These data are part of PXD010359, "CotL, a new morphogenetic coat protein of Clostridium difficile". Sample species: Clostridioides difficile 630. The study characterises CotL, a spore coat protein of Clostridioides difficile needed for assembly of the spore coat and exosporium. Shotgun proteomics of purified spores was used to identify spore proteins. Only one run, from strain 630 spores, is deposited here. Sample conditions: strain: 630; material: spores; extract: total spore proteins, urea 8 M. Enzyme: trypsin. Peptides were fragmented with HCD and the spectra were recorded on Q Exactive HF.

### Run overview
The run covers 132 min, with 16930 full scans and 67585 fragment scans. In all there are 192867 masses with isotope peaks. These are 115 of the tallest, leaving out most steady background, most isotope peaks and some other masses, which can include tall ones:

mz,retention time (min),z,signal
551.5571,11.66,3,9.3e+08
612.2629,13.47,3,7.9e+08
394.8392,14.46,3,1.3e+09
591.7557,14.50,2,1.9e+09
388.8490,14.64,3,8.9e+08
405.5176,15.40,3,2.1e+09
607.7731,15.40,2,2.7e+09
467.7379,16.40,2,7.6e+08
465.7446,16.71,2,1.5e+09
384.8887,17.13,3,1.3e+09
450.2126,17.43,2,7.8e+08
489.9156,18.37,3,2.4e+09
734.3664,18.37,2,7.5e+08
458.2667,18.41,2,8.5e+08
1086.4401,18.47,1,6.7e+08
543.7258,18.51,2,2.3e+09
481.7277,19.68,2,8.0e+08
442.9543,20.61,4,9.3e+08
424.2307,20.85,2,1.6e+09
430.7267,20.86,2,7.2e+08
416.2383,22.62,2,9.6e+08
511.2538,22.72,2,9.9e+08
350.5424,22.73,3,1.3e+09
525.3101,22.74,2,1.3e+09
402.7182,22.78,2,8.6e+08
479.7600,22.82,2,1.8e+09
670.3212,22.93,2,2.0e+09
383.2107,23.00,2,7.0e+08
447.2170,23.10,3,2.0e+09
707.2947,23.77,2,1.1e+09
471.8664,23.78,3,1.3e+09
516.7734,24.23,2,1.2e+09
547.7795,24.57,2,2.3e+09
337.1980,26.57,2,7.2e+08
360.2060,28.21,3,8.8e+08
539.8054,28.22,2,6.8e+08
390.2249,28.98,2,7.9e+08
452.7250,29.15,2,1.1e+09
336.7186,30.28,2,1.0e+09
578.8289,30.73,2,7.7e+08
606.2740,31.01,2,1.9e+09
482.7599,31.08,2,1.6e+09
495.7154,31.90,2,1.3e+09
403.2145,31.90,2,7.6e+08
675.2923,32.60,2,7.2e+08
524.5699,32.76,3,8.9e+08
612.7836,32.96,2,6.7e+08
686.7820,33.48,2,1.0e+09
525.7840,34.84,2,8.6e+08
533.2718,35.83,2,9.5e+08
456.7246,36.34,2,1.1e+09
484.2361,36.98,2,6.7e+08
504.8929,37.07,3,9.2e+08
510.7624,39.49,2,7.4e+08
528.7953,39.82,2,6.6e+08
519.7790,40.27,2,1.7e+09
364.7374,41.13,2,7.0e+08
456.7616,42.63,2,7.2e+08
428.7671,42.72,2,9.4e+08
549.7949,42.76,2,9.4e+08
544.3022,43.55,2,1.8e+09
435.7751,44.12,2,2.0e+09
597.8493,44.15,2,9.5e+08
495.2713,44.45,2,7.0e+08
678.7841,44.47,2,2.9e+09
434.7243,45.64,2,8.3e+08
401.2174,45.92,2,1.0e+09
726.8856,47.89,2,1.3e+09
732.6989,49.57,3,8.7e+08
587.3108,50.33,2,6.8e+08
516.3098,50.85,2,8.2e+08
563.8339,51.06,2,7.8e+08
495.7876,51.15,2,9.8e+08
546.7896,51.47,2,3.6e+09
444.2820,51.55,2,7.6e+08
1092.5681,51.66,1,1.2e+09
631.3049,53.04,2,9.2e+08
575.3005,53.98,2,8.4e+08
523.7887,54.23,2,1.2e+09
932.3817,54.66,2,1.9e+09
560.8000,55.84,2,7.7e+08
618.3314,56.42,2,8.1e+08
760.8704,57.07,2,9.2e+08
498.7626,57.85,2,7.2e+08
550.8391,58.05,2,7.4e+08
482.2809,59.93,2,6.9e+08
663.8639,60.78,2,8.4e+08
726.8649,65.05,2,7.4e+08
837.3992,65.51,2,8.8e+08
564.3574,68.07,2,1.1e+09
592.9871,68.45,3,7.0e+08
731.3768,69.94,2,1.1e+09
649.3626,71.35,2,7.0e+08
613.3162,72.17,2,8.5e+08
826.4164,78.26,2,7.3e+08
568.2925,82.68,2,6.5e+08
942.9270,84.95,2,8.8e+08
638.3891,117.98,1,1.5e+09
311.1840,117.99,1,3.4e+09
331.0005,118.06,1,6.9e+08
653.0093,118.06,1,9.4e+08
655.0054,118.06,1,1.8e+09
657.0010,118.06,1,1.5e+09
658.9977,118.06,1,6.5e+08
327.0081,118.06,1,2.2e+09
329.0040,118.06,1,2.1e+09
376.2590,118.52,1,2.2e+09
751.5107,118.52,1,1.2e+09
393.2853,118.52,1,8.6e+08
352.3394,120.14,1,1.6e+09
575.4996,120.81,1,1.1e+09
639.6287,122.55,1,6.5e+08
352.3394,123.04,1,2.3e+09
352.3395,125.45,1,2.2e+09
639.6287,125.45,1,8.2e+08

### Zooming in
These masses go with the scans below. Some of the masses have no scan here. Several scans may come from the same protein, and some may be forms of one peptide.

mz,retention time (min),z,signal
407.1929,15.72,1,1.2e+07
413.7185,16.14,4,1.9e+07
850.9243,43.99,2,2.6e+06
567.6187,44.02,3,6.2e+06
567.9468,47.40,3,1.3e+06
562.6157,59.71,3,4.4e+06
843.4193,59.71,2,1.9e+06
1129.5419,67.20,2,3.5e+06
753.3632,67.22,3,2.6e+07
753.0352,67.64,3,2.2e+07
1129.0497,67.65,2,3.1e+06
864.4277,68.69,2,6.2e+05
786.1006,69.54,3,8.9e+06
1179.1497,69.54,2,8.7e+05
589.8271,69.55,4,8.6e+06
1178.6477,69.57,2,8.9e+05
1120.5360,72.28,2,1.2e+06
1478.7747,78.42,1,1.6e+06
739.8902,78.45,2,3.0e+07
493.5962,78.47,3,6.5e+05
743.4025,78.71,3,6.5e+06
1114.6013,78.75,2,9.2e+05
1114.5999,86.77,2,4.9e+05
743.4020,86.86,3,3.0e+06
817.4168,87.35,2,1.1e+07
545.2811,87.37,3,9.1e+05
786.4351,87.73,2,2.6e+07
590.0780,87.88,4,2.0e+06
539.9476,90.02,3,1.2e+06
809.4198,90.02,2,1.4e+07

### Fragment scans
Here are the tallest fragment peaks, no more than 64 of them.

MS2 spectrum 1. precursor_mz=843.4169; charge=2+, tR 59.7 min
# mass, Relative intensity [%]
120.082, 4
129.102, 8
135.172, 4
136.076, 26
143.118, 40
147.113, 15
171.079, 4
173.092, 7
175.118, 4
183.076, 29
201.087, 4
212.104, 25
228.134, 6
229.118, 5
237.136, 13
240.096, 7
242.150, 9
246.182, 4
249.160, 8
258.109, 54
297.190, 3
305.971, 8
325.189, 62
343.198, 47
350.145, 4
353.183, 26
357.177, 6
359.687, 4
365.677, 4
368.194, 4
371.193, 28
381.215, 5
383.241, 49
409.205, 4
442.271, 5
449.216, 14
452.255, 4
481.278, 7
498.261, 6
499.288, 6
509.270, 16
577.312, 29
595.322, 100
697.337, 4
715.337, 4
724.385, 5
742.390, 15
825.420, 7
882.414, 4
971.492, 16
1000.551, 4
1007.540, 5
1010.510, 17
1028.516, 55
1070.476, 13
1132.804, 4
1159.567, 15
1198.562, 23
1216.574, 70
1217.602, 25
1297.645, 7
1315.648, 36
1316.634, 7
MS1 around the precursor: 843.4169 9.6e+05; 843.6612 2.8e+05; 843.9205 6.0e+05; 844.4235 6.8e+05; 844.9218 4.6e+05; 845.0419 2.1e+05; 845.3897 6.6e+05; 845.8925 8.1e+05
Rank 1: EAGIVGMGGATFPN(+0.98)HVK [confident]
From: Ion-translocating oxidoreductase complex subunit C (rnfC, Q18AZ5)
Interpreted peaks: y1 = 147.113, y2 = 246.182, y3 = 383.241, y4 = 498.261, y5 = 595.322, y6 = 742.390, y9 = 971.492, y10 = 1028.516, y11 = 1159.567, y12 = 1216.574, y13 = 1315.648, b2 = 201.087, b3 = 258.109, b4 = 371.193, b8 = 715.337, y1-H2O = 129.102, y7-H2O = 825.420, y10-H2O = 1010.510, y12-H2O = 1198.562, y13-H2O = 1297.645, b2-H2O = 183.076, b3-H2O = 240.096, b4-H2O = 353.183, b5-H2O = 452.255, b6-H2O = 509.270, b8-H2O = 697.337, a2 = 173.092, a4 = 343.198, int(HV) = 237.136, int(AGI) = 242.150, int(PN(+0.98)H) = 350.145, int(PN(+0.98)HV) = 449.216, immonium F = 120.082

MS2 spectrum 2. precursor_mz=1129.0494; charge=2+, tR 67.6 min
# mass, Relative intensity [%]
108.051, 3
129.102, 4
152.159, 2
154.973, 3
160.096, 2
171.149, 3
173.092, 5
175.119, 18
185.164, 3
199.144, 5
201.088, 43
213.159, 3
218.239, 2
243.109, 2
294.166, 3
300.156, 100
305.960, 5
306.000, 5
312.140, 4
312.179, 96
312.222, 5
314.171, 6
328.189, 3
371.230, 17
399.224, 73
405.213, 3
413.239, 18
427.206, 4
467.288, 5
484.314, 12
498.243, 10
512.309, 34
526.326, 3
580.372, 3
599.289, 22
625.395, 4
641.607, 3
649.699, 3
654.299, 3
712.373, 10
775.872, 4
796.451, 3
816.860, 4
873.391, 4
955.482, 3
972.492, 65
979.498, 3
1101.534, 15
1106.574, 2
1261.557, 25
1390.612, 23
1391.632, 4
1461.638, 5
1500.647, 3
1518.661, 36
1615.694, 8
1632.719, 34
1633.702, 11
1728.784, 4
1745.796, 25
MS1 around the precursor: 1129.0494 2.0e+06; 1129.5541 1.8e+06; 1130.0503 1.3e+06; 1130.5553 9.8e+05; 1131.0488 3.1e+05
Rank 1: AEVVILNGAEC(+57.02)EPYLTADHR [confident]
From: Ion-translocating oxidoreductase complex subunit C (rnfC, Q18AZ5)
Interpreted peaks: y1 = 175.119, y2 = 312.179, y3 = 427.206, y4 = 498.243, y5 = 599.289, y6 = 712.373, y8 = 972.492, y9 = 1101.534, y10 = 1261.557, y11 = 1390.612, y12 = 1461.638, y13 = 1518.661, y14 = 1632.719, y14++ = 816.860, y15 = 1745.796, b2 = 201.088, b3 = 300.156, b4 = 399.224, b5 = 512.309, b6 = 625.395, b8 = 796.451, y2-H2O = 294.166, y13-H2O = 1500.647, y14-NH3 = 1615.694, a2 = 173.092, a4 = 371.230, a5 = 484.314, int(VV-CO) = 171.149, int(VI-CO) = 185.164, int(VV) = 199.144, int(VI) = 213.159, int(NGA) = 243.109, int(EVV) = 328.189

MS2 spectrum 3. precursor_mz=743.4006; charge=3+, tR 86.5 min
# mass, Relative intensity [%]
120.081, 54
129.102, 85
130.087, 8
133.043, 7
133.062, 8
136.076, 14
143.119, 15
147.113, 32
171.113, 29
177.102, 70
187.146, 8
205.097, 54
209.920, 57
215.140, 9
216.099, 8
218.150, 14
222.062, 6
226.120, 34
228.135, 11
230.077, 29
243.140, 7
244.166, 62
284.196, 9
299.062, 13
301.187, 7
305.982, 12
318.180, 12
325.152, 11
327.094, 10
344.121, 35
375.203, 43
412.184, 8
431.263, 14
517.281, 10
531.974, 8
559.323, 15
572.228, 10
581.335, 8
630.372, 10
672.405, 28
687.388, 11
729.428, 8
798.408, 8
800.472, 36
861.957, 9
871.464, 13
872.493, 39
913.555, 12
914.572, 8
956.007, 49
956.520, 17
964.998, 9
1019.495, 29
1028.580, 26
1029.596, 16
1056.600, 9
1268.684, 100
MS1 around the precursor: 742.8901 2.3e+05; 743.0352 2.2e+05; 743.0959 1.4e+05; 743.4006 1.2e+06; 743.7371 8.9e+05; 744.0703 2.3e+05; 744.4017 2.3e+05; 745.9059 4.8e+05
Rank 1: GFIGIETNKPDAIEAIQNVAK [confident]
From: Ion-translocating oxidoreductase complex subunit C (rnfC, Q18AZ5)
Interpreted peaks: y1 = 147.113, y2 = 218.150, y4 = 431.263, y5 = 559.323, y6 = 672.405, y8 = 872.493, y10 = 1056.600, y12 = 1268.684, y18++ = 956.007, b2 = 205.097, b3 = 318.180, b4 = 375.203, y1-H2O = 129.102, y1-NH3 = 130.087, y16-H2O++ = 861.957, a2 = 177.102, int(IG-CO) = 143.119, int(IG) = 171.113, int(TN) = 216.099, int(IGI) = 284.196, immonium F = 120.081

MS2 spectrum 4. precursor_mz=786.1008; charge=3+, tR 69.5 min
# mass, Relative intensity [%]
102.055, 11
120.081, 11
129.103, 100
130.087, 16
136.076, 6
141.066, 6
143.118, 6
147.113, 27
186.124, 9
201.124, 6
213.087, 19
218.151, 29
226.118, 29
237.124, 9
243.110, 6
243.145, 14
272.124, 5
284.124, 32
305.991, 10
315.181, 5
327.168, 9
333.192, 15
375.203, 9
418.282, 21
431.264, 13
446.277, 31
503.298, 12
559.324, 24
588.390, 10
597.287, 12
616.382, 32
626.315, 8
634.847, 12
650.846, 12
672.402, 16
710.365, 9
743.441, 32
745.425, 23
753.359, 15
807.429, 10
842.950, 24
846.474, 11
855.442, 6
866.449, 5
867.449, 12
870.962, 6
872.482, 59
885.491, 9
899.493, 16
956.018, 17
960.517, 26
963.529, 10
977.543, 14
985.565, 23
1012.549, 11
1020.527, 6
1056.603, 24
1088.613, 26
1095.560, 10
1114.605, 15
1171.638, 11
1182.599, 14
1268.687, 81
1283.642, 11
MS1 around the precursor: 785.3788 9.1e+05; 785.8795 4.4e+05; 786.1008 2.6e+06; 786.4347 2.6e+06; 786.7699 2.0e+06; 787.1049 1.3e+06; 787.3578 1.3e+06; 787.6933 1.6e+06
Relative to scan 3, this peptide measures about 128.10 Da heavier. The peaks in common include scan 3's y2, y4, y5, y6, y8, y10, y12 and y18++. Moved by the same mass: that scan's b2 to 333.192 (b3 here), b3 to 446.277 (b4 here), b4 to 503.298 (b5 here).
Rank 1: KGFIGIETNKPDAIEAIQNVAK [confident]
From: Ion-translocating oxidoreductase complex subunit C (rnfC, Q18AZ5)
Interpreted peaks: y1 = 147.113, y2 = 218.151, y4 = 431.264, y5 = 559.324, y6 = 672.402, y7 = 743.441, y8 = 872.482, y9 = 985.565, y10 = 1056.603, y11 = 1171.638, y12 = 1268.687, y12++ = 634.847, y16++ = 870.962, y18++ = 956.018, y19++ = 1012.549, y21++ = 1114.605, b2 = 186.124, b3 = 333.192, b4 = 446.277, b5 = 503.298, b6 = 616.382, b7 = 745.425, b8 = 846.474, b9 = 960.517, b10 = 1088.613, b12++ = 650.846, b15++ = 807.429, b16++ = 842.950, b17++ = 899.493, b18++ = 963.529, y1-H2O = 129.103, y1-NH3 = 130.087, y2-NH3 = 201.124, b3-H2O = 315.181, b5-H2O++ = 243.145, a4 = 418.282, a6 = 588.390, int(PD) = 213.087, int(QN) = 243.110, int(PDA) = 284.124, int(GFIG) = 375.203, int(PDAIEA) = 597.287, immonium E = 102.055, immonium F = 120.081

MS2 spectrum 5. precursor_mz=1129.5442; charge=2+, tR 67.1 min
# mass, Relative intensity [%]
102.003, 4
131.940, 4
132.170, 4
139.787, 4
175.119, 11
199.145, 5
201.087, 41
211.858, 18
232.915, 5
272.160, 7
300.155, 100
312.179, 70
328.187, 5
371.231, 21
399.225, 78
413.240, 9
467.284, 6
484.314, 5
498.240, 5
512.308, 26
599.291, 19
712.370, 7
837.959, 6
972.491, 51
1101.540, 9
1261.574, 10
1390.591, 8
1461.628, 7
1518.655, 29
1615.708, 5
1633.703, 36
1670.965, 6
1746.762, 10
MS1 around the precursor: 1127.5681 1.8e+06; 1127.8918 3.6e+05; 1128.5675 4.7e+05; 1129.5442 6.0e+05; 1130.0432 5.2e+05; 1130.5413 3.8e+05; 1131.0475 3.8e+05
Compared with scan 2, this peptide measures about 0.99 Da heavier. The peaks in common include scan 2's y5, y6, y8, y9, y10, y11, y12 and y13. Moved by the same mass: scan 2's y14 to 1633.703, y15 to 1746.762.
Rank 1: AEVVILN(+0.98)GAEC(+57.02)EPYLTADHR [probable]
From: Ion-translocating oxidoreductase complex subunit C (rnfC, Q18AZ5)
Interpreted peaks: y1 = 175.119, y2 = 312.179, y4 = 498.240, y5 = 599.291, y6 = 712.370, y8 = 972.491, y9 = 1101.540, y10 = 1261.574, y11 = 1390.591, y12 = 1461.628, y13 = 1518.655, y14 = 1633.703, y15 = 1746.762, b2 = 201.087, b3 = 300.155, b4 = 399.225, b5 = 512.308, y14-H2O = 1615.708, a3 = 272.160, a4 = 371.231, a5 = 484.314, int(VV) = 199.145, int(EVV) = 328.187

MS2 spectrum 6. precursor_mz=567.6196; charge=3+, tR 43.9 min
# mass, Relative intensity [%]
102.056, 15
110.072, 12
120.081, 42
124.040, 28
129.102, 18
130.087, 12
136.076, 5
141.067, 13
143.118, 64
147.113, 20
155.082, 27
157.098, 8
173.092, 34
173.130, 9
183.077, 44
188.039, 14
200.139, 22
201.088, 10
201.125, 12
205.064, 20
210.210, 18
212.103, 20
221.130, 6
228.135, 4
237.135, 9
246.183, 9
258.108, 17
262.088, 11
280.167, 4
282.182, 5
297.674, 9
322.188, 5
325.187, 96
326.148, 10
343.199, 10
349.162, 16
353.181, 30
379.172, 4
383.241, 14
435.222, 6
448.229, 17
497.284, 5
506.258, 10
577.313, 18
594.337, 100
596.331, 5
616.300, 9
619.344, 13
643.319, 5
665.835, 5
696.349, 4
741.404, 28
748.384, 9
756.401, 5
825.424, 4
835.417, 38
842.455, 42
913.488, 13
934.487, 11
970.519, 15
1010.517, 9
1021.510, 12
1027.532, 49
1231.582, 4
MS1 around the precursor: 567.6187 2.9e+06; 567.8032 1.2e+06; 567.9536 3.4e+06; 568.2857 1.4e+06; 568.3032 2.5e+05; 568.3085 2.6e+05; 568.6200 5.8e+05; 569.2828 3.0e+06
Relative to scan 1, this peptide measures about 15.02 Da heavier. Shared peaks include that scan's b2, b3, y1, y2 and y3. Moved by the same mass: that scan's y12 to 1231.582.
Rank 1: EAGIVGM(+15.99)GGATFPNHVK [confident]
From: Ion-translocating oxidoreductase complex subunit C (rnfC, Q18AZ5)
Interpreted peaks: y1 = 147.113, y2 = 246.183, y3 = 383.241, y4 = 497.284, y5 = 594.337, y5++ = 297.674, y6 = 741.404, y7 = 842.455, y8 = 913.488, y9 = 970.519, y10 = 1027.532, y12 = 1231.582, y12++ = 616.300, y13++ = 665.835, b2 = 201.088, b3 = 258.108, y1-H2O = 129.102, y1-NH3 = 130.087, y5-NH3 = 577.313, y7-NH3 = 825.424, y10-NH3 = 1010.517, b2-H2O = 183.077, b4-H2O = 353.181, a1 = 102.056, a2 = 173.092, int(VG) = 157.098, int(GM(+15.99)) = 205.064, int(PN) = 212.103, int(HV) = 237.135, int(GM(+15.99)G) = 262.088, int(PNH) = 349.162, int(PNHV) = 448.229, immonium H = 110.072, immonium F = 120.081

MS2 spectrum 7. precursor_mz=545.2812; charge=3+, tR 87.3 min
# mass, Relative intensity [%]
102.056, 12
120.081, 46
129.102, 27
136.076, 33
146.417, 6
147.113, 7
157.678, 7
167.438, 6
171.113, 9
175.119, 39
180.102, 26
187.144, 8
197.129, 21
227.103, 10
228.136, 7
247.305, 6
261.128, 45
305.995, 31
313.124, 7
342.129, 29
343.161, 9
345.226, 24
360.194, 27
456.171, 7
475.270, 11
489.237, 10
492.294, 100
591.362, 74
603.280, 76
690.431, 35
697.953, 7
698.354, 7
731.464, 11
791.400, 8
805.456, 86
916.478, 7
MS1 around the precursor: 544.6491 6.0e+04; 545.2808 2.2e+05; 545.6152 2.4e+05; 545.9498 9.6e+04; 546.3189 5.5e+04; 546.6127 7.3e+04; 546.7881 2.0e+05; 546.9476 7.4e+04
Rank 1: LM(+15.99)VENPEDVVFGLR [confident]
From: Ion-translocating oxidoreductase complex subunit C (rnfC, Q18AZ5)
Interpreted peaks: y1 = 175.119, y3 = 345.226, y4 = 492.294, y5 = 591.362, y6 = 690.431, y7 = 805.456, b2 = 261.128, b3 = 360.194, b4 = 489.237, b5 = 603.280, y4-NH3 = 475.270, b2-CH4SO = 197.129, int(GL) = 171.113, int(PE) = 227.103, int(PED) = 342.129, int(VEN) = 343.161, int(NPED) = 456.171, immonium E = 102.056, immonium F = 120.081

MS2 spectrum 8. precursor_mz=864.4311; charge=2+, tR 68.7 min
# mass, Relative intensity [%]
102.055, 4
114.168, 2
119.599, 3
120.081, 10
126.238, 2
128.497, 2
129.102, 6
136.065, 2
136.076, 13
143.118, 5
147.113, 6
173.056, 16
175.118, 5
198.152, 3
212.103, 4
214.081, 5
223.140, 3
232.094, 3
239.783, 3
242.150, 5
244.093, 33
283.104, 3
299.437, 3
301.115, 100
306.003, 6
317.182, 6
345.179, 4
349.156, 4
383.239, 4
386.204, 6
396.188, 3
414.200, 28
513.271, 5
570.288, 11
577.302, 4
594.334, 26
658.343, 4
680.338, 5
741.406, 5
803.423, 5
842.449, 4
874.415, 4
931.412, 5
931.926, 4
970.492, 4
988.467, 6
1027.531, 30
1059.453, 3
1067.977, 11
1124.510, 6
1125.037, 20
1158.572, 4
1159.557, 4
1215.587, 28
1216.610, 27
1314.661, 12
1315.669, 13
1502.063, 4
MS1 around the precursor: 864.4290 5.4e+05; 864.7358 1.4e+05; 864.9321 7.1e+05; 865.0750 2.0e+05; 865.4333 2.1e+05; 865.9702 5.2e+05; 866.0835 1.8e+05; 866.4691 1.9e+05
Against scan 6, this peptide measures about 27.01 Da heavier. Shared peaks include scan 6's y1, y3, y5, y6, y7 and y10.
Rank 1: (+43.01)-EAGIVGMGGATFPNHVK [probable]
From: Ion-translocating oxidoreductase complex subunit C (rnfC, Q18AZ5)
Interpreted peaks: y1 = 147.113, y3 = 383.239, y5 = 594.334, y6 = 741.406, y7 = 842.449, y10 = 1027.531, y11 = 1158.572, y12 = 1215.587, y13 = 1314.661, b1 = 173.056, b2 = 244.093, b3 = 301.115, b4 = 414.200, b5 = 513.271, b6 = 570.288, y1-H2O = 129.102, y5-NH3 = 577.302, b3-H2O = 283.104, b4-H2O = 396.188, a4 = 386.204, int(PN) = 212.103, int(AGI) = 242.150, immonium E = 102.055, immonium F = 120.081, y13 13C = 1315.669

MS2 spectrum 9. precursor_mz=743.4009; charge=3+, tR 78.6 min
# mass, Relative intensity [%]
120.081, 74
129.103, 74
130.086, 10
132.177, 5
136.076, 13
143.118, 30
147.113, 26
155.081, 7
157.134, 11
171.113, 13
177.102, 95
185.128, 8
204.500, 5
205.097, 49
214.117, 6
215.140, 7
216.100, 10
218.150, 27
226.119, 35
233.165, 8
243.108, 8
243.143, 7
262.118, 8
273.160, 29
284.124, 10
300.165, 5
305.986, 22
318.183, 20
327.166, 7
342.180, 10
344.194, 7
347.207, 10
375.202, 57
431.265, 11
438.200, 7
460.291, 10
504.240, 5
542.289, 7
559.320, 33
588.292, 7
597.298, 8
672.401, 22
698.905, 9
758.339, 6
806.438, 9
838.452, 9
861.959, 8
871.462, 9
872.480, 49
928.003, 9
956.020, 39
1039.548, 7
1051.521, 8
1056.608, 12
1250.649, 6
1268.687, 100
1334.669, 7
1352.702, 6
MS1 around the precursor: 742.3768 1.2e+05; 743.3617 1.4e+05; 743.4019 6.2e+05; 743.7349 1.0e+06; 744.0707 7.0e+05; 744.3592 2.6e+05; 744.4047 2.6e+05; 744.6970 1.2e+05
Same precursor as scan 3, but 8 min earlier. Recurring here: that scan's y2, y4, y5, y6, y8, y10, y12 and y18++.
Rank 1: GFIGIETNKPDAIEAIQNVAK [confident]
From: Ion-translocating oxidoreductase complex subunit C (rnfC, Q18AZ5)
Interpreted peaks: y1 = 147.113, y2 = 218.150, y4 = 431.265, y5 = 559.320, y6 = 672.401, y8 = 872.480, y10 = 1056.608, y12 = 1268.687, y15++ = 806.438, y18++ = 956.020, b2 = 205.097, b3 = 318.183, b4 = 375.202, y1-H2O = 129.103, y1-NH3 = 130.086, y5-NH3 = 542.289, y16-H2O++ = 861.959, b3-H2O = 300.165, b10-H2O = 1039.548, a2 = 177.102, a4 = 347.207, int(IG-CO) = 143.118, int(AI-CO) = 157.134, int(IG) = 171.113, int(AI) = 185.128, int(NV) = 214.117, int(TN) = 216.100, int(QN) = 243.108, int(NK) = 243.143, int(PDA) = 284.124, int(QNV) = 342.180, int(TNK) = 344.194, immonium F = 120.081

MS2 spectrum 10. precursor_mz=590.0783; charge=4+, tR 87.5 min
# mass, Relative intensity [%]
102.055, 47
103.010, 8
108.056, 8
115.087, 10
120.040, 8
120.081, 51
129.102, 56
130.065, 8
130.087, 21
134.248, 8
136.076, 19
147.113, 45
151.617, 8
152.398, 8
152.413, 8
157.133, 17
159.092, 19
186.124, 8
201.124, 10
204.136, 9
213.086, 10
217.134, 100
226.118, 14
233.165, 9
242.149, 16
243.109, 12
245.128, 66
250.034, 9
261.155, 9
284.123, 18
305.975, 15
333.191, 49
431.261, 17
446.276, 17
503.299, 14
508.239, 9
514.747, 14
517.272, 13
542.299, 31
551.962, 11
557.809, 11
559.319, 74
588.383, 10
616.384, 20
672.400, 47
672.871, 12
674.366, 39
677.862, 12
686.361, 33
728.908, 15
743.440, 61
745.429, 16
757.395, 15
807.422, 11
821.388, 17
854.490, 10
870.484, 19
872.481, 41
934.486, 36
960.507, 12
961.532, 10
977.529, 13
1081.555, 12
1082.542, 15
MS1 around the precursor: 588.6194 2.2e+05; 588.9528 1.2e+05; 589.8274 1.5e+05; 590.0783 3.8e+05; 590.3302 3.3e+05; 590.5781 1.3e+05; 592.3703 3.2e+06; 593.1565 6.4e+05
Rank 1: KGFIGIETNKPDAIEAIQNVAK isolated at M+1 [confident]
From: Ion-translocating oxidoreductase complex subunit C (rnfC, Q18AZ5)
Interpreted peaks: y1 = 147.113, y4 = 431.261, y5 = 559.319, y6 = 672.400, y7 = 743.440, y8 = 872.481, b2 = 186.124, b3 = 333.191, b4 = 446.276, b5 = 503.299, b6 = 616.384, b7 = 745.429, b9 = 960.507, b13++ = 686.361, b15++ = 807.422, y1-H2O = 129.102, y1-NH3 = 130.087, y2-NH3 = 201.124, y5-NH3 = 542.299, a6 = 588.383, int(PD) = 213.086, int(IQ) = 242.149, int(QN) = 243.109, int(PDA) = 284.123, immonium E = 102.055, immonium F = 120.081

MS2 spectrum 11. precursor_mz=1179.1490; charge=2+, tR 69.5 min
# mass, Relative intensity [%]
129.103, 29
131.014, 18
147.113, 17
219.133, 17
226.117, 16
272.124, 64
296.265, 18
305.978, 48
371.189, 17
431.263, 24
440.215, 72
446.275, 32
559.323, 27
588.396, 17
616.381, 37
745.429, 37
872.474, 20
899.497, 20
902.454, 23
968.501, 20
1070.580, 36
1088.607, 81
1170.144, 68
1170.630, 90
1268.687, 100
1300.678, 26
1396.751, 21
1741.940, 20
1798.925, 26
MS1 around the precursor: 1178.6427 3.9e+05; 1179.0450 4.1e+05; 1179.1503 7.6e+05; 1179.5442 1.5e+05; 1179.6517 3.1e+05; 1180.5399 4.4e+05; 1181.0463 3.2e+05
Rank 1: KGFIGIETNKPDAIEAIQNVAK isolated at M+1 [probable]
From: Ion-translocating oxidoreductase complex subunit C (rnfC, Q18AZ5)
Interpreted peaks: y1 = 147.113, y4 = 431.263, y5 = 559.323, y8 = 872.474, y12 = 1268.687, b4 = 446.275, b6 = 616.381, b7 = 745.429, b10 = 1088.607, b12 = 1300.678, b17++ = 899.497, y1-H2O = 129.103, b10-H2O = 1070.580, prec-NH3++ = 1170.144

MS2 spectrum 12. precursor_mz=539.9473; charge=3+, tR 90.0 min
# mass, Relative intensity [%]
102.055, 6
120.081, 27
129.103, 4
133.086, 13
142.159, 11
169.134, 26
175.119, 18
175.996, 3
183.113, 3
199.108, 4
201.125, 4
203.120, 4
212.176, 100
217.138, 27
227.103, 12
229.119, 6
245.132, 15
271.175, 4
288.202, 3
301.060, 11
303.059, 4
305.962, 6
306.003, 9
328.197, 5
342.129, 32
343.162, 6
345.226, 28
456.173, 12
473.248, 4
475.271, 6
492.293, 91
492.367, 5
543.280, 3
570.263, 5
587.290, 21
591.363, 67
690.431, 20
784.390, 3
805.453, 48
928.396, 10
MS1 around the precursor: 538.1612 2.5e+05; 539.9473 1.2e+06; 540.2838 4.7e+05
Against scan 7, this peptide measures about 16.00 Da lighter. Recurring here: that scan's y1, y3, y4, y5, y6 and y7. Moved by the same mass: that scan's b2 to 245.132, b5 to 587.290.
Rank 1: LMVENPEDVVFGLR [confident]
From: Ion-translocating oxidoreductase complex subunit C (rnfC, Q18AZ5)
Interpreted peaks: y1 = 175.119, y2 = 288.202, y3 = 345.226, y4 = 492.293, y5 = 591.363, y6 = 690.431, y7 = 805.453, b2 = 245.132, b4 = 473.248, b5 = 587.290, b8 = 928.396, y2-NH3 = 271.175, y3-NH3 = 328.197, y4-NH3 = 475.271, b5-NH3 = 570.263, a2 = 217.138, int(PE-CO) = 199.108, int(VE-CO) = 201.125, int(PE) = 227.103, int(VE) = 229.119, int(PED) = 342.129, int(VEN) = 343.162, int(NPED) = 456.173, immonium E = 102.055, immonium F = 120.081

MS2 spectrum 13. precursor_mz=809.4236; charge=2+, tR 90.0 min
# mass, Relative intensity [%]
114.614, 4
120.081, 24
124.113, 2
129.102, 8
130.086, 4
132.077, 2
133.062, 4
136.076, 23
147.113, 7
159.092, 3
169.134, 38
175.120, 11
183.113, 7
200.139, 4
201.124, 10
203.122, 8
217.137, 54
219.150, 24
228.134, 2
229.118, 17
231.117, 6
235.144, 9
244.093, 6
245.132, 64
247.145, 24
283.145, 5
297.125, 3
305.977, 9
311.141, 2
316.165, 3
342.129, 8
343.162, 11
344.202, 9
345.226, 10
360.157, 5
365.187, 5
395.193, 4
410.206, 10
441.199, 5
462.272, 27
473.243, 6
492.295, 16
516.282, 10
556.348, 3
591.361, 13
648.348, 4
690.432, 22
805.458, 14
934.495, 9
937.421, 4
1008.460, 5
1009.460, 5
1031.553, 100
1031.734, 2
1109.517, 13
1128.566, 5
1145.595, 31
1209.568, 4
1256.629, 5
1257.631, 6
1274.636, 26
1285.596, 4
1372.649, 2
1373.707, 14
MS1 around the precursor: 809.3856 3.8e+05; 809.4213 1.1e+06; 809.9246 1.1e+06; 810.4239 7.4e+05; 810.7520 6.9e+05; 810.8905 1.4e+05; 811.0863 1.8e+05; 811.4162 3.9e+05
The same neutral mass as scan 12, at another charge and at about the same time. The peaks in common include scan 12's b2, b4, y1, y3, y4, y5, y6 and y7.
Rank 1: LMVENPEDVVFGLR [probable]
From: Ion-translocating oxidoreductase complex subunit C (rnfC, Q18AZ5)
Interpreted peaks: y1 = 175.120, y3 = 345.226, y4 = 492.295, y5 = 591.361, y6 = 690.432, y7 = 805.458, y8 = 934.495, y9 = 1031.553, y9++ = 516.282, y10 = 1145.595, y11 = 1274.636, y12 = 1373.707, b2 = 245.132, b3 = 344.202, b4 = 473.243, y10-NH3 = 1128.566, y11-H2O = 1256.629, b9-H2O = 1009.460, b10-NH3 = 1109.517, a2 = 217.137, int(VE-CO) = 201.124, int(MV-CO) = 203.122, int(VE) = 229.118, int(MV) = 231.117, int(EN) = 244.093, int(PED) = 342.129, int(VEN) = 343.162, int(MVE) = 360.157, int(PEDV) = 441.199, immonium F = 120.081, y11-H2O 13C = 1257.631
Looks chimeric with: VFYVTAEC(+57.02)WPFAK (2+), giving y1 = 147.113, b2 = 247.145, b3 = 410.206, y4 = 462.272, y5 = 648.348, y7 = 937.421, y8 = 1008.460

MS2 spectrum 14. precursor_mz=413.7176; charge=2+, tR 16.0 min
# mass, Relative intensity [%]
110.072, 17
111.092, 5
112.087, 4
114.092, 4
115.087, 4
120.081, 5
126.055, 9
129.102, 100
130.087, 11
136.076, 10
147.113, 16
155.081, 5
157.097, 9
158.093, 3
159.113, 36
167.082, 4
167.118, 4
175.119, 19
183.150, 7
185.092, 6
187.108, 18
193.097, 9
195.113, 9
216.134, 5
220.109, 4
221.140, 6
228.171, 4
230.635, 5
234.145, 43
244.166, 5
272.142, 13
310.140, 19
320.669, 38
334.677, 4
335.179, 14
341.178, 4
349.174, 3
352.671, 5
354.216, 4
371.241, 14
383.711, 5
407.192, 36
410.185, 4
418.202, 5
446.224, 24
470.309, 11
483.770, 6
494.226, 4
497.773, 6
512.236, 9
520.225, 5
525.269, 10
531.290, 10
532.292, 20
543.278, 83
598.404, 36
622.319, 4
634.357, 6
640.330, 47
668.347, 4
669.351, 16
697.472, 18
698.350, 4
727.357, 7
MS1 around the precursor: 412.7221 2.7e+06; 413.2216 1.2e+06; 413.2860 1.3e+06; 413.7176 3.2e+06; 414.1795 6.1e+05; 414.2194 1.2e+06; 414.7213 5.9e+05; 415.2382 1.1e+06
Rank 1: VSPPPDSK [confident]
From: Ion-translocating oxidoreductase complex subunit C (rnfC, Q18AZ5)
Interpreted peaks: y1 = 147.113, y2 = 234.145, y3 = 349.174, y4 = 446.224, y5 = 543.278, y5++ = 272.142, y6 = 640.330, y6++ = 320.669, y7 = 727.357, b2 = 187.108, y1-H2O = 129.102, y1-NH3 = 130.087, y2-H2O = 216.134, y5-H2O = 525.269, y6-H2O = 622.319, a2 = 159.113, int(SP-CO) = 157.097, int(SP-H2O) = 167.082, int(PP-CO) = 167.118, int(SP) = 185.092, int(PP) = 195.113, int(PPD) = 310.140, int(PPPD) = 407.192, int(PPPDS) = 494.226
Looks chimeric with: KVKVPVR (2+), giving y1 = 175.119, b2 = 228.171, y3 = 371.241, y4 = 470.309, y5 = 598.404, y6 = 697.472

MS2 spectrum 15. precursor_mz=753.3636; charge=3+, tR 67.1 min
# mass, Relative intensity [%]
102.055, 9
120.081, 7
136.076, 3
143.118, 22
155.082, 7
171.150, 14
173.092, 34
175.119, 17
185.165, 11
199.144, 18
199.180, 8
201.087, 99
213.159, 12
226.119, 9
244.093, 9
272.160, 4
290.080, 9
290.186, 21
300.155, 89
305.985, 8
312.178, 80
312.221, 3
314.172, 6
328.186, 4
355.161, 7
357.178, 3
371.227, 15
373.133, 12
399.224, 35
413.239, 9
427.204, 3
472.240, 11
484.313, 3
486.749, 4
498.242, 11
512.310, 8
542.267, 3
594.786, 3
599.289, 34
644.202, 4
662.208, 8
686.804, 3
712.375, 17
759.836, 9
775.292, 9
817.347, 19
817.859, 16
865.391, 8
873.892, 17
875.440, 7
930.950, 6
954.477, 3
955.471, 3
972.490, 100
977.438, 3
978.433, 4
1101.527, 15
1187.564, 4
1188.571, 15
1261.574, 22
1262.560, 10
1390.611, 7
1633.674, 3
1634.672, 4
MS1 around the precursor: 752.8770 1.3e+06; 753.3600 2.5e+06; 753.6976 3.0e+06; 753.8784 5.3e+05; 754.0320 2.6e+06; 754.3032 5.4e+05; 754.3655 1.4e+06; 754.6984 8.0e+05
Same neutral mass as scan 5, at another charge and at about the same time. The peaks in common include that scan's y2, y4, y5, y6, y8, y9, y10 and y11.
Rank 1: AEVVILN(+0.98)GAEC(+57.02)EPYLTADHR [probable]
From: Ion-translocating oxidoreductase complex subunit C (rnfC, Q18AZ5)
Interpreted peaks: y1 = 175.119, y2 = 312.178, y3 = 427.204, y4 = 498.242, y5 = 599.289, y6 = 712.375, y7 = 875.440, y8 = 972.490, y8++ = 486.749, y9 = 1101.527, y10 = 1261.574, y11 = 1390.611, y13++ = 759.836, y14++ = 817.347, y15++ = 873.892, b2 = 201.087, b3 = 300.155, b4 = 399.224, b5 = 512.310, y8-H2O = 954.477, y8-NH3 = 955.471, y9-H2O++ = 542.267, y11-H2O++ = 686.804, a2 = 173.092, a3 = 272.160, a4 = 371.227, a5 = 484.313, int(VV-CO) = 171.150, int(VI-CO) = 185.165, int(VV) = 199.144, int(VI) = 213.159, int(N(+0.98)GA) = 244.093, int(EC(+57.02)) = 290.080, int(EVV) = 328.186, int(LN(+0.98)GA) = 357.178, int(N(+0.98)GAE) = 373.133, immonium E = 102.055, immonium Y = 136.076

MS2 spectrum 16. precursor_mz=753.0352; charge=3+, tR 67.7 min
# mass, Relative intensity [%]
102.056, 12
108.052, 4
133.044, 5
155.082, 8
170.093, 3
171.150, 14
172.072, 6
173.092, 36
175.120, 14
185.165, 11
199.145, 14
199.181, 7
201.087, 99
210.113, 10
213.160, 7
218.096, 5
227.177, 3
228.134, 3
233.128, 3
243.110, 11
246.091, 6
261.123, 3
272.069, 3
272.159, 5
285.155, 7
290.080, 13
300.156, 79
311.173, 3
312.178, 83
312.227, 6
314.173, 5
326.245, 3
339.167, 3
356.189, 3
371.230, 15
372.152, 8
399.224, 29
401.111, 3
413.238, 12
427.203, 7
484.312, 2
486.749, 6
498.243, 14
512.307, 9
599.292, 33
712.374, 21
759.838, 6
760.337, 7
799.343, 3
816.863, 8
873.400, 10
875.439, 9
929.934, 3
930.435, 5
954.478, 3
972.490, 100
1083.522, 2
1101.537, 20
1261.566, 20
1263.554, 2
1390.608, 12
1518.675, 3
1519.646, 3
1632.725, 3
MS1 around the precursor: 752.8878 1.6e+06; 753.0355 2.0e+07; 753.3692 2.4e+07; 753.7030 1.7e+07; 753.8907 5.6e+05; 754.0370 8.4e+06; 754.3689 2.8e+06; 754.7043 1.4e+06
The same neutral mass as scan 2, at another charge and at about the same time. The peaks in common include that scan's y6, y8, y9, y10, y11, y13, y14 and y14++.
Rank 1: AEVVILNGAEC(+57.02)EPYLTADHR [confident]
From: Ion-translocating oxidoreductase complex subunit C (rnfC, Q18AZ5)
Interpreted peaks: y1 = 175.120, y2 = 312.178, y3 = 427.203, y4 = 498.243, y5 = 599.292, y6 = 712.374, y7 = 875.439, y8 = 972.490, y8++ = 486.749, y9 = 1101.537, y10 = 1261.566, y11 = 1390.608, y13 = 1518.675, y13++ = 759.838, y14 = 1632.725, y14++ = 816.863, y15++ = 873.400, y16++ = 929.934, b2 = 201.087, b3 = 300.156, b4 = 399.224, b5 = 512.307, y8-H2O = 954.478, y9-H2O = 1083.522, a2 = 173.092, a3 = 272.159, a4 = 371.230, a5 = 484.312, int(VV-CO) = 171.150, int(NG) = 172.072, int(VI-CO) = 185.165, int(VV) = 199.145, int(IL-CO) = 199.181, int(VI) = 213.160, int(IL) = 227.177, int(LN) = 228.134, int(PY-CO) = 233.128, int(NGA) = 243.110, int(PY) = 261.123, int(EC(+57.02)-H2O) = 272.069, int(LNG) = 285.155, int(EC(+57.02)) = 290.080, int(VVI) = 312.227, int(VIL) = 326.245, int(NGAE) = 372.152, immonium E = 102.056, immonium C(cam) = 133.044, y13++ 13C = 760.337, y16++ 13C = 930.435

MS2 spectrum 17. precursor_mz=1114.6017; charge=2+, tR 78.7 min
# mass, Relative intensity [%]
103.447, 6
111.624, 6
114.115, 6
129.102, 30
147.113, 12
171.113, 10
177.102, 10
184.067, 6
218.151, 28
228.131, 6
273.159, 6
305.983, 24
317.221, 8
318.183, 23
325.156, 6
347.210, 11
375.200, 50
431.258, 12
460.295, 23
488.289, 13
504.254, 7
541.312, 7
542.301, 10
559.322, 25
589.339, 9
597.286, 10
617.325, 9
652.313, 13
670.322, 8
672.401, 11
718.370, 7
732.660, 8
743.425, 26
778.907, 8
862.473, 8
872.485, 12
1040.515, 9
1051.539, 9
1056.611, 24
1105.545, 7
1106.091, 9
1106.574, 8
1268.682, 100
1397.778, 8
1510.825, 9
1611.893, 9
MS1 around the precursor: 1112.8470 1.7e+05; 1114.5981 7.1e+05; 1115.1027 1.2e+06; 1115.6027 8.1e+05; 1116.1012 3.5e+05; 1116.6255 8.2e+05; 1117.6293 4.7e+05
The same neutral mass as scan 9, in a different charge state and at about the same time. Recurring here: scan 9's y1, y2, y4, y5, y6, y8, y10 and y12.
Rank 1: GFIGIETNKPDAIEAIQNVAK [confident]
From: Ion-translocating oxidoreductase complex subunit C (rnfC, Q18AZ5)
Interpreted peaks: y1 = 147.113, y2 = 218.151, y3 = 317.221, y4 = 431.258, y5 = 559.322, y6 = 672.401, y8 = 872.485, y10 = 1056.611, y12 = 1268.682, y14 = 1510.825, y15 = 1611.893, b3 = 318.183, b4 = 375.200, b5 = 488.289, b6 = 617.325, b7 = 718.370, b15++ = 778.907, y1-H2O = 129.102, y5-NH3 = 542.301, a2 = 177.102, a4 = 347.210, a5 = 460.295, a6 = 589.339, prec-NH3++ = 1106.091, int(IG) = 171.113, int(PDAIEA) = 597.286

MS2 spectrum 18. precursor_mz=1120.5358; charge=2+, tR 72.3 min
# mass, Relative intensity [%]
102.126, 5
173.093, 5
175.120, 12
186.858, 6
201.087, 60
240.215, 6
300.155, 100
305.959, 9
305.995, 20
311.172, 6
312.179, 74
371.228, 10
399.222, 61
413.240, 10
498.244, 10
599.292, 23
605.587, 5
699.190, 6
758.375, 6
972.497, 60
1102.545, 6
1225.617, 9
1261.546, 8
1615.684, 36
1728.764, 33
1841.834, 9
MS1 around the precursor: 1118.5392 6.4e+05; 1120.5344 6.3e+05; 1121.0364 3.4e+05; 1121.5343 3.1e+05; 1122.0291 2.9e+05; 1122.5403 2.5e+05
Against scan 16, the neutral mass is about 17.03 Da lighter. The peaks in common include scan 16's b3, b4, y1, y2, y4, y5, y8 and y10. Moved by the same mass: scan 16's y14 to 1615.684.
Rank 1: AEVVILN(-17.03)GAEC(+57.02)EPYLTADHR [likely]
From: Ion-translocating oxidoreductase complex subunit C (rnfC, Q18AZ5), if the peptide is right
Interpreted peaks: y1 = 175.120, y2 = 312.179, y4 = 498.244, y5 = 599.292, y8 = 972.497, y10 = 1261.546, y14 = 1615.684, y15 = 1728.764, y16 = 1841.834, b2 = 201.087, b3 = 300.155, b4 = 399.222, a2 = 173.093, a4 = 371.228

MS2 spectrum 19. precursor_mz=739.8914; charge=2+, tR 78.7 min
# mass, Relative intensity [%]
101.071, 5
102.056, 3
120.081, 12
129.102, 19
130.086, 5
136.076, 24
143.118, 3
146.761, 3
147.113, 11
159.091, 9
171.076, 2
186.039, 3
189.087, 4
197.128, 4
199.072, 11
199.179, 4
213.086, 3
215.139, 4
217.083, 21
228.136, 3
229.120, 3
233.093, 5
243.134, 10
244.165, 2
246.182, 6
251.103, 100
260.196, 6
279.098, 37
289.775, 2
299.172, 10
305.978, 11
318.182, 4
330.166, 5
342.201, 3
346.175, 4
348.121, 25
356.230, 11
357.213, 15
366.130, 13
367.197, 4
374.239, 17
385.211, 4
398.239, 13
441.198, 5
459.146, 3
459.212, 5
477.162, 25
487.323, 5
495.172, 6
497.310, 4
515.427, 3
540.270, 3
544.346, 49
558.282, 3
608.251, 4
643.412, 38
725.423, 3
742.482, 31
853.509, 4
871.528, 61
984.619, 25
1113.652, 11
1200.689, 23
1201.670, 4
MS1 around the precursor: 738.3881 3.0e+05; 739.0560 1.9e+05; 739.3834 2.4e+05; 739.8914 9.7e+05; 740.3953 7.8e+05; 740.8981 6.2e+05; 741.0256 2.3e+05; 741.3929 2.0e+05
Rank 1: DYSEIEVVGLQVK [confident]
From: Ion-translocating oxidoreductase complex subunit C (rnfC, Q18AZ5)
Interpreted peaks: y1 = 147.113, y2 = 246.182, y3 = 374.239, y4 = 487.323, y5 = 544.346, y6 = 643.412, y7 = 742.482, y8 = 871.528, y9 = 984.619, y10 = 1113.652, y11 = 1200.689, b2 = 279.098, b3 = 366.130, b4 = 495.172, b5 = 608.251, y1-H2O = 129.102, y1-NH3 = 130.086, y3-H2O = 356.230, y3-NH3 = 357.213, y8-H2O = 853.509, b3-H2O = 348.121, b4-H2O = 477.162, a2 = 251.103, int(SE-CO) = 189.087, int(SE-H2O) = 199.072, int(EI-CO) = 215.139, int(SE) = 217.083, int(QV) = 228.136, int(EV) = 229.120, int(EI) = 243.134, int(GLQ) = 299.172, int(SEI) = 330.166, int(IEV) = 342.201, int(EVVG) = 385.211, int(VGLQ) = 398.239, int(SEIE) = 459.212, immonium Q = 101.071, immonium E = 102.056, immonium Y = 136.076

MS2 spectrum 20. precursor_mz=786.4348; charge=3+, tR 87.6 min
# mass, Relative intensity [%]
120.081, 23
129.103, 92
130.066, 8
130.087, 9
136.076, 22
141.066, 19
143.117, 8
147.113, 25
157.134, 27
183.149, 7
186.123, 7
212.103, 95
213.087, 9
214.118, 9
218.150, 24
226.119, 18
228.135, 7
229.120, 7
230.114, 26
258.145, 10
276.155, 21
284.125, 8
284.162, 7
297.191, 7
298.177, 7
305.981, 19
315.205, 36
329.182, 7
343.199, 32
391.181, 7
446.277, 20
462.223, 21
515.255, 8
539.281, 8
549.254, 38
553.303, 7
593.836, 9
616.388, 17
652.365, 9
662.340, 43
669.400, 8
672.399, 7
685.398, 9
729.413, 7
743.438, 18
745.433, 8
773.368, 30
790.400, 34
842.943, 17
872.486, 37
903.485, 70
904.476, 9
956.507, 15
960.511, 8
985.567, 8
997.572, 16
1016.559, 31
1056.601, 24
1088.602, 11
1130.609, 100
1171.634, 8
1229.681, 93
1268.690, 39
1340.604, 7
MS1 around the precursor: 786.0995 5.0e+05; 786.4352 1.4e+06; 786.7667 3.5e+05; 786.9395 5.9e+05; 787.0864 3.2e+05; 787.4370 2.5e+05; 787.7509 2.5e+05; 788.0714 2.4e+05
Rank 1: KGFIGIETNKPDAIEAIQNVAK isolated at M+1 [confident]
From: Ion-translocating oxidoreductase complex subunit C (rnfC, Q18AZ5)
Interpreted peaks: y1 = 147.113, y2 = 218.150, y6 = 672.399, y7 = 743.438, y8 = 872.486, y9 = 985.567, y10 = 1056.601, y11 = 1171.634, y12 = 1268.690, b2 = 186.123, b4 = 446.277, b6 = 616.388, b7 = 745.433, b9 = 960.511, b10 = 1088.602, b16++ = 842.943, y1-H2O = 129.103, y1-NH3 = 130.087, int(PDA) = 284.125, immonium F = 120.081

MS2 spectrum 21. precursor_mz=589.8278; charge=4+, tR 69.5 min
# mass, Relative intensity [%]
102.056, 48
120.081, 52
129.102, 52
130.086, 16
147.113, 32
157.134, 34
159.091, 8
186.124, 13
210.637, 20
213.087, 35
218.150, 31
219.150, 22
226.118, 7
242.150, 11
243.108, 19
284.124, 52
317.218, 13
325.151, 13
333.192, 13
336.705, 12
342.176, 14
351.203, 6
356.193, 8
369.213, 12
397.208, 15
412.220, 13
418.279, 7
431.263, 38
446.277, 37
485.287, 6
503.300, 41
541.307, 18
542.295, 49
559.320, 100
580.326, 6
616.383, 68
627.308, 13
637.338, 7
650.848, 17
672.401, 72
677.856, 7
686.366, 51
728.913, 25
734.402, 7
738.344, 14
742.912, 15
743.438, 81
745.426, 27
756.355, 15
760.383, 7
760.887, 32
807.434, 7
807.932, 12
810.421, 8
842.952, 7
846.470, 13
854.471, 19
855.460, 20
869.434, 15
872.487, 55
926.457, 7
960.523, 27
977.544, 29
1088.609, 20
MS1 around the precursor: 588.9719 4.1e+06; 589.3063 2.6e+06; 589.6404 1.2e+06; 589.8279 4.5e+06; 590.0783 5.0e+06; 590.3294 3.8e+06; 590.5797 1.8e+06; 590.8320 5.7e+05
Same neutral mass as scan 4, at another charge and at about the same time. The peaks in common include scan 4's b16++, y1, y2, y4, y5, y6, y7 and y8.
Rank 1: KGFIGIETNKPDAIEAIQNVAK [confident]
From: Ion-translocating oxidoreductase complex subunit C (rnfC, Q18AZ5)
Interpreted peaks: y1 = 147.113, y2 = 218.150, y3 = 317.218, y4 = 431.263, y5 = 559.320, y6 = 672.401, y6++ = 336.705, y7 = 743.438, y8 = 872.487, b2 = 186.124, b3 = 333.192, b4 = 446.277, b5 = 503.300, b6 = 616.383, b7 = 745.426, b8 = 846.470, b9 = 960.523, b10 = 1088.609, b12++ = 650.848, b13++ = 686.366, b14++ = 742.912, b15++ = 807.434, b16++ = 842.952, y1-H2O = 129.102, y1-NH3 = 130.086, y5-NH3 = 542.295, y8-H2O = 854.471, y8-NH3 = 855.460, b5-H2O = 485.287, b13-NH3++ = 677.856, b14-NH3++ = 734.402, a4 = 418.279, int(PD) = 213.087, int(IQ) = 242.150, int(QN) = 243.108, int(PDA) = 284.124, int(QNV) = 342.176, int(IQN) = 356.193, int(PDAI) = 397.208, int(KPDA) = 412.220, immonium E = 102.056, immonium F = 120.081, b15++ 13C = 807.932

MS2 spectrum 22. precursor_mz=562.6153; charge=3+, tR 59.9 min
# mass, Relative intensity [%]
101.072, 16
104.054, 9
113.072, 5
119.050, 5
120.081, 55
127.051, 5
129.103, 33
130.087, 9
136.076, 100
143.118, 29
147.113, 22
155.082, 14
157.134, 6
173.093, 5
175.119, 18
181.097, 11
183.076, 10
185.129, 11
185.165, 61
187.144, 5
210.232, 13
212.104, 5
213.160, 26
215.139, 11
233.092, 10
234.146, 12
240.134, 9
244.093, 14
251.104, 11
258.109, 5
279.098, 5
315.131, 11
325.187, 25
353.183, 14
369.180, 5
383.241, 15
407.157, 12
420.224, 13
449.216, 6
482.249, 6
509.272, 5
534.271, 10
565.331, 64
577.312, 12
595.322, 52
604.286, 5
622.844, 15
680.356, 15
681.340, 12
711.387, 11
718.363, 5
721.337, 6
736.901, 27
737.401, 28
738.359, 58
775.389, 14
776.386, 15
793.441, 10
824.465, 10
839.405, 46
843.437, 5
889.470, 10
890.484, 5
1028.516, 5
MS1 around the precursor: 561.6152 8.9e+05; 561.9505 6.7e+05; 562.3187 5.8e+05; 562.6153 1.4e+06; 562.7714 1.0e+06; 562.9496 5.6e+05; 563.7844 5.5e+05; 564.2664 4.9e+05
Same neutral mass as scan 1, at another charge and at about the same time. Shared peaks include scan 1's b3, y1, y3, y5 and y10.
Rank 1: EAGIVGMGGATFPN(+0.98)HVK [probable]
From: Ion-translocating oxidoreductase complex subunit C (rnfC, Q18AZ5)
Interpreted peaks: y1 = 147.113, y3 = 383.241, y5 = 595.322, y7 = 843.437, y10 = 1028.516, b3 = 258.109, y1-H2O = 129.103, y1-NH3 = 130.087, b2-H2O = 183.076, b4-H2O = 353.183, b6-H2O = 509.272, a2 = 173.093, immonium M = 104.054, immonium F = 120.081

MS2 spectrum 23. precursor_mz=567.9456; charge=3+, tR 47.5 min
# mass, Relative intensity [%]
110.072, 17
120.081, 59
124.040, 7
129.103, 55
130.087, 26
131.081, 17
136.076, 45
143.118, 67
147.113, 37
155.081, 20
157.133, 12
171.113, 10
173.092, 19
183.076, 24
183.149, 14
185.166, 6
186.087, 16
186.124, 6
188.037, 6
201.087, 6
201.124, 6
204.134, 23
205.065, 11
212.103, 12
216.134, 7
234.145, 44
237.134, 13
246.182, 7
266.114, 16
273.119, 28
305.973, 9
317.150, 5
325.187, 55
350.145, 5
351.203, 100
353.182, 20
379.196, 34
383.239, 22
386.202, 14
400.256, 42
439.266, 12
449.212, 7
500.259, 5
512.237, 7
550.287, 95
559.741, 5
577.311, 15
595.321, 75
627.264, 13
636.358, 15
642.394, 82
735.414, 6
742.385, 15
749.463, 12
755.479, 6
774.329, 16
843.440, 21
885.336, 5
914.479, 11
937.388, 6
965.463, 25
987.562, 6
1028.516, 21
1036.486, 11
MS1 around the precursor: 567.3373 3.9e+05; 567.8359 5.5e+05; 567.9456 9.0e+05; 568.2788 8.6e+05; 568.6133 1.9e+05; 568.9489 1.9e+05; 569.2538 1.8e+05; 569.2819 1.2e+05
Relative to scan 6, the neutral mass is about 0.98 Da heavier. Recurring here: that scan's b2, y1, y2 and y3. Shifted by that mass: that scan's y5 to 595.321, y6 to 742.385, y7 to 843.440, y8 to 914.479, y10 to 1028.516.
Rank 1: EAGIVGM(+15.99)GGATFPN(+0.98)HVK [confident]
From: Ion-translocating oxidoreductase complex subunit C (rnfC, Q18AZ5)
Interpreted peaks: y1 = 147.113, y2 = 246.182, y3 = 383.239, y5 = 595.321, y6 = 742.385, y7 = 843.440, y8 = 914.479, y10 = 1028.516, b2 = 201.087, y1-H2O = 129.103, y1-NH3 = 130.087, b2-H2O = 183.076, b4-H2O = 353.182, a2 = 173.092, int(GGA) = 186.087, int(PN(+0.98)H) = 350.145, int(PN(+0.98)HV) = 449.212, immonium H = 110.072, immonium F = 120.081

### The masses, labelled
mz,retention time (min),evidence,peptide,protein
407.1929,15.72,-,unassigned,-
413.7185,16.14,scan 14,VSPPPDSK,rnfC
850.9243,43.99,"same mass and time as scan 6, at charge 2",EAGIVGM(+15.99)GGATFPNHVK,rnfC
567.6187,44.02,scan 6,EAGIVGM(+15.99)GGATFPNHVK,rnfC
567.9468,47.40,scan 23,EAGIVGM(+15.99)GGATFPN(+0.98)HVK,rnfC
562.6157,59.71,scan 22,EAGIVGMGGATFPN(+0.98)HVK,rnfC
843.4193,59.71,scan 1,EAGIVGMGGATFPN(+0.98)HVK,rnfC
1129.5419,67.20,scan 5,AEVVILN(+0.98)GAEC(+57.02)EPYLTADHR,rnfC
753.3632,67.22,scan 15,AEVVILN(+0.98)GAEC(+57.02)EPYLTADHR,rnfC
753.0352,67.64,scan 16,AEVVILNGAEC(+57.02)EPYLTADHR,rnfC
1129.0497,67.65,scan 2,AEVVILNGAEC(+57.02)EPYLTADHR,rnfC
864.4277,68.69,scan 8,(+43.01)-EAGIVGMGGATFPNHVK,rnfC
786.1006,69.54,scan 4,KGFIGIETNKPDAIEAIQNVAK,rnfC
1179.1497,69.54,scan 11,KGFIGIETNKPDAIEAIQNVAK isolated at M+1,rnfC
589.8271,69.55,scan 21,KGFIGIETNKPDAIEAIQNVAK,rnfC
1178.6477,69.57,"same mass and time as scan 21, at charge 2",KGFIGIETNKPDAIEAIQNVAK,rnfC
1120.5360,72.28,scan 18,AEVVILN(-17.03)GAEC(+57.02)EPYLTADHR (uncertain),"rnfC, if the peptide is right"
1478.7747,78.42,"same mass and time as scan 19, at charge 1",DYSEIEVVGLQVK,rnfC
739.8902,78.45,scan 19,DYSEIEVVGLQVK,rnfC
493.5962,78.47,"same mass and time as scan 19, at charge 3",DYSEIEVVGLQVK,rnfC
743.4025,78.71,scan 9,GFIGIETNKPDAIEAIQNVAK,rnfC
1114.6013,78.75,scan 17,GFIGIETNKPDAIEAIQNVAK,rnfC
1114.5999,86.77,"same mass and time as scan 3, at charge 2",GFIGIETNKPDAIEAIQNVAK,rnfC
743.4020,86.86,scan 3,GFIGIETNKPDAIEAIQNVAK,rnfC
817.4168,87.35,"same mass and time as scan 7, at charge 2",LM(+15.99)VENPEDVVFGLR,rnfC
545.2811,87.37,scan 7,LM(+15.99)VENPEDVVFGLR,rnfC
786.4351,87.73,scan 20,KGFIGIETNKPDAIEAIQNVAK isolated at M+1,rnfC
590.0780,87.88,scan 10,KGFIGIETNKPDAIEAIQNVAK isolated at M+1,rnfC
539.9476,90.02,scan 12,LMVENPEDVVFGLR,rnfC
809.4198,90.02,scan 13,LMVENPEDVVFGLR,rnfC

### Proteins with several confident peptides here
- Scans 1, 2, 3, 4, 5, 6, 7, 8, 9, 10, 11, 12, 13, 14, 15, 16, 17, 19, 20, 21, 22 and 23: 7 peptides of Ion-translocating oxidoreductase complex subunit C (rnfC, Q18AZ5). These scans cover residues 130-188 and 198-232 of its 445 residues. Scan 18 may belong here too.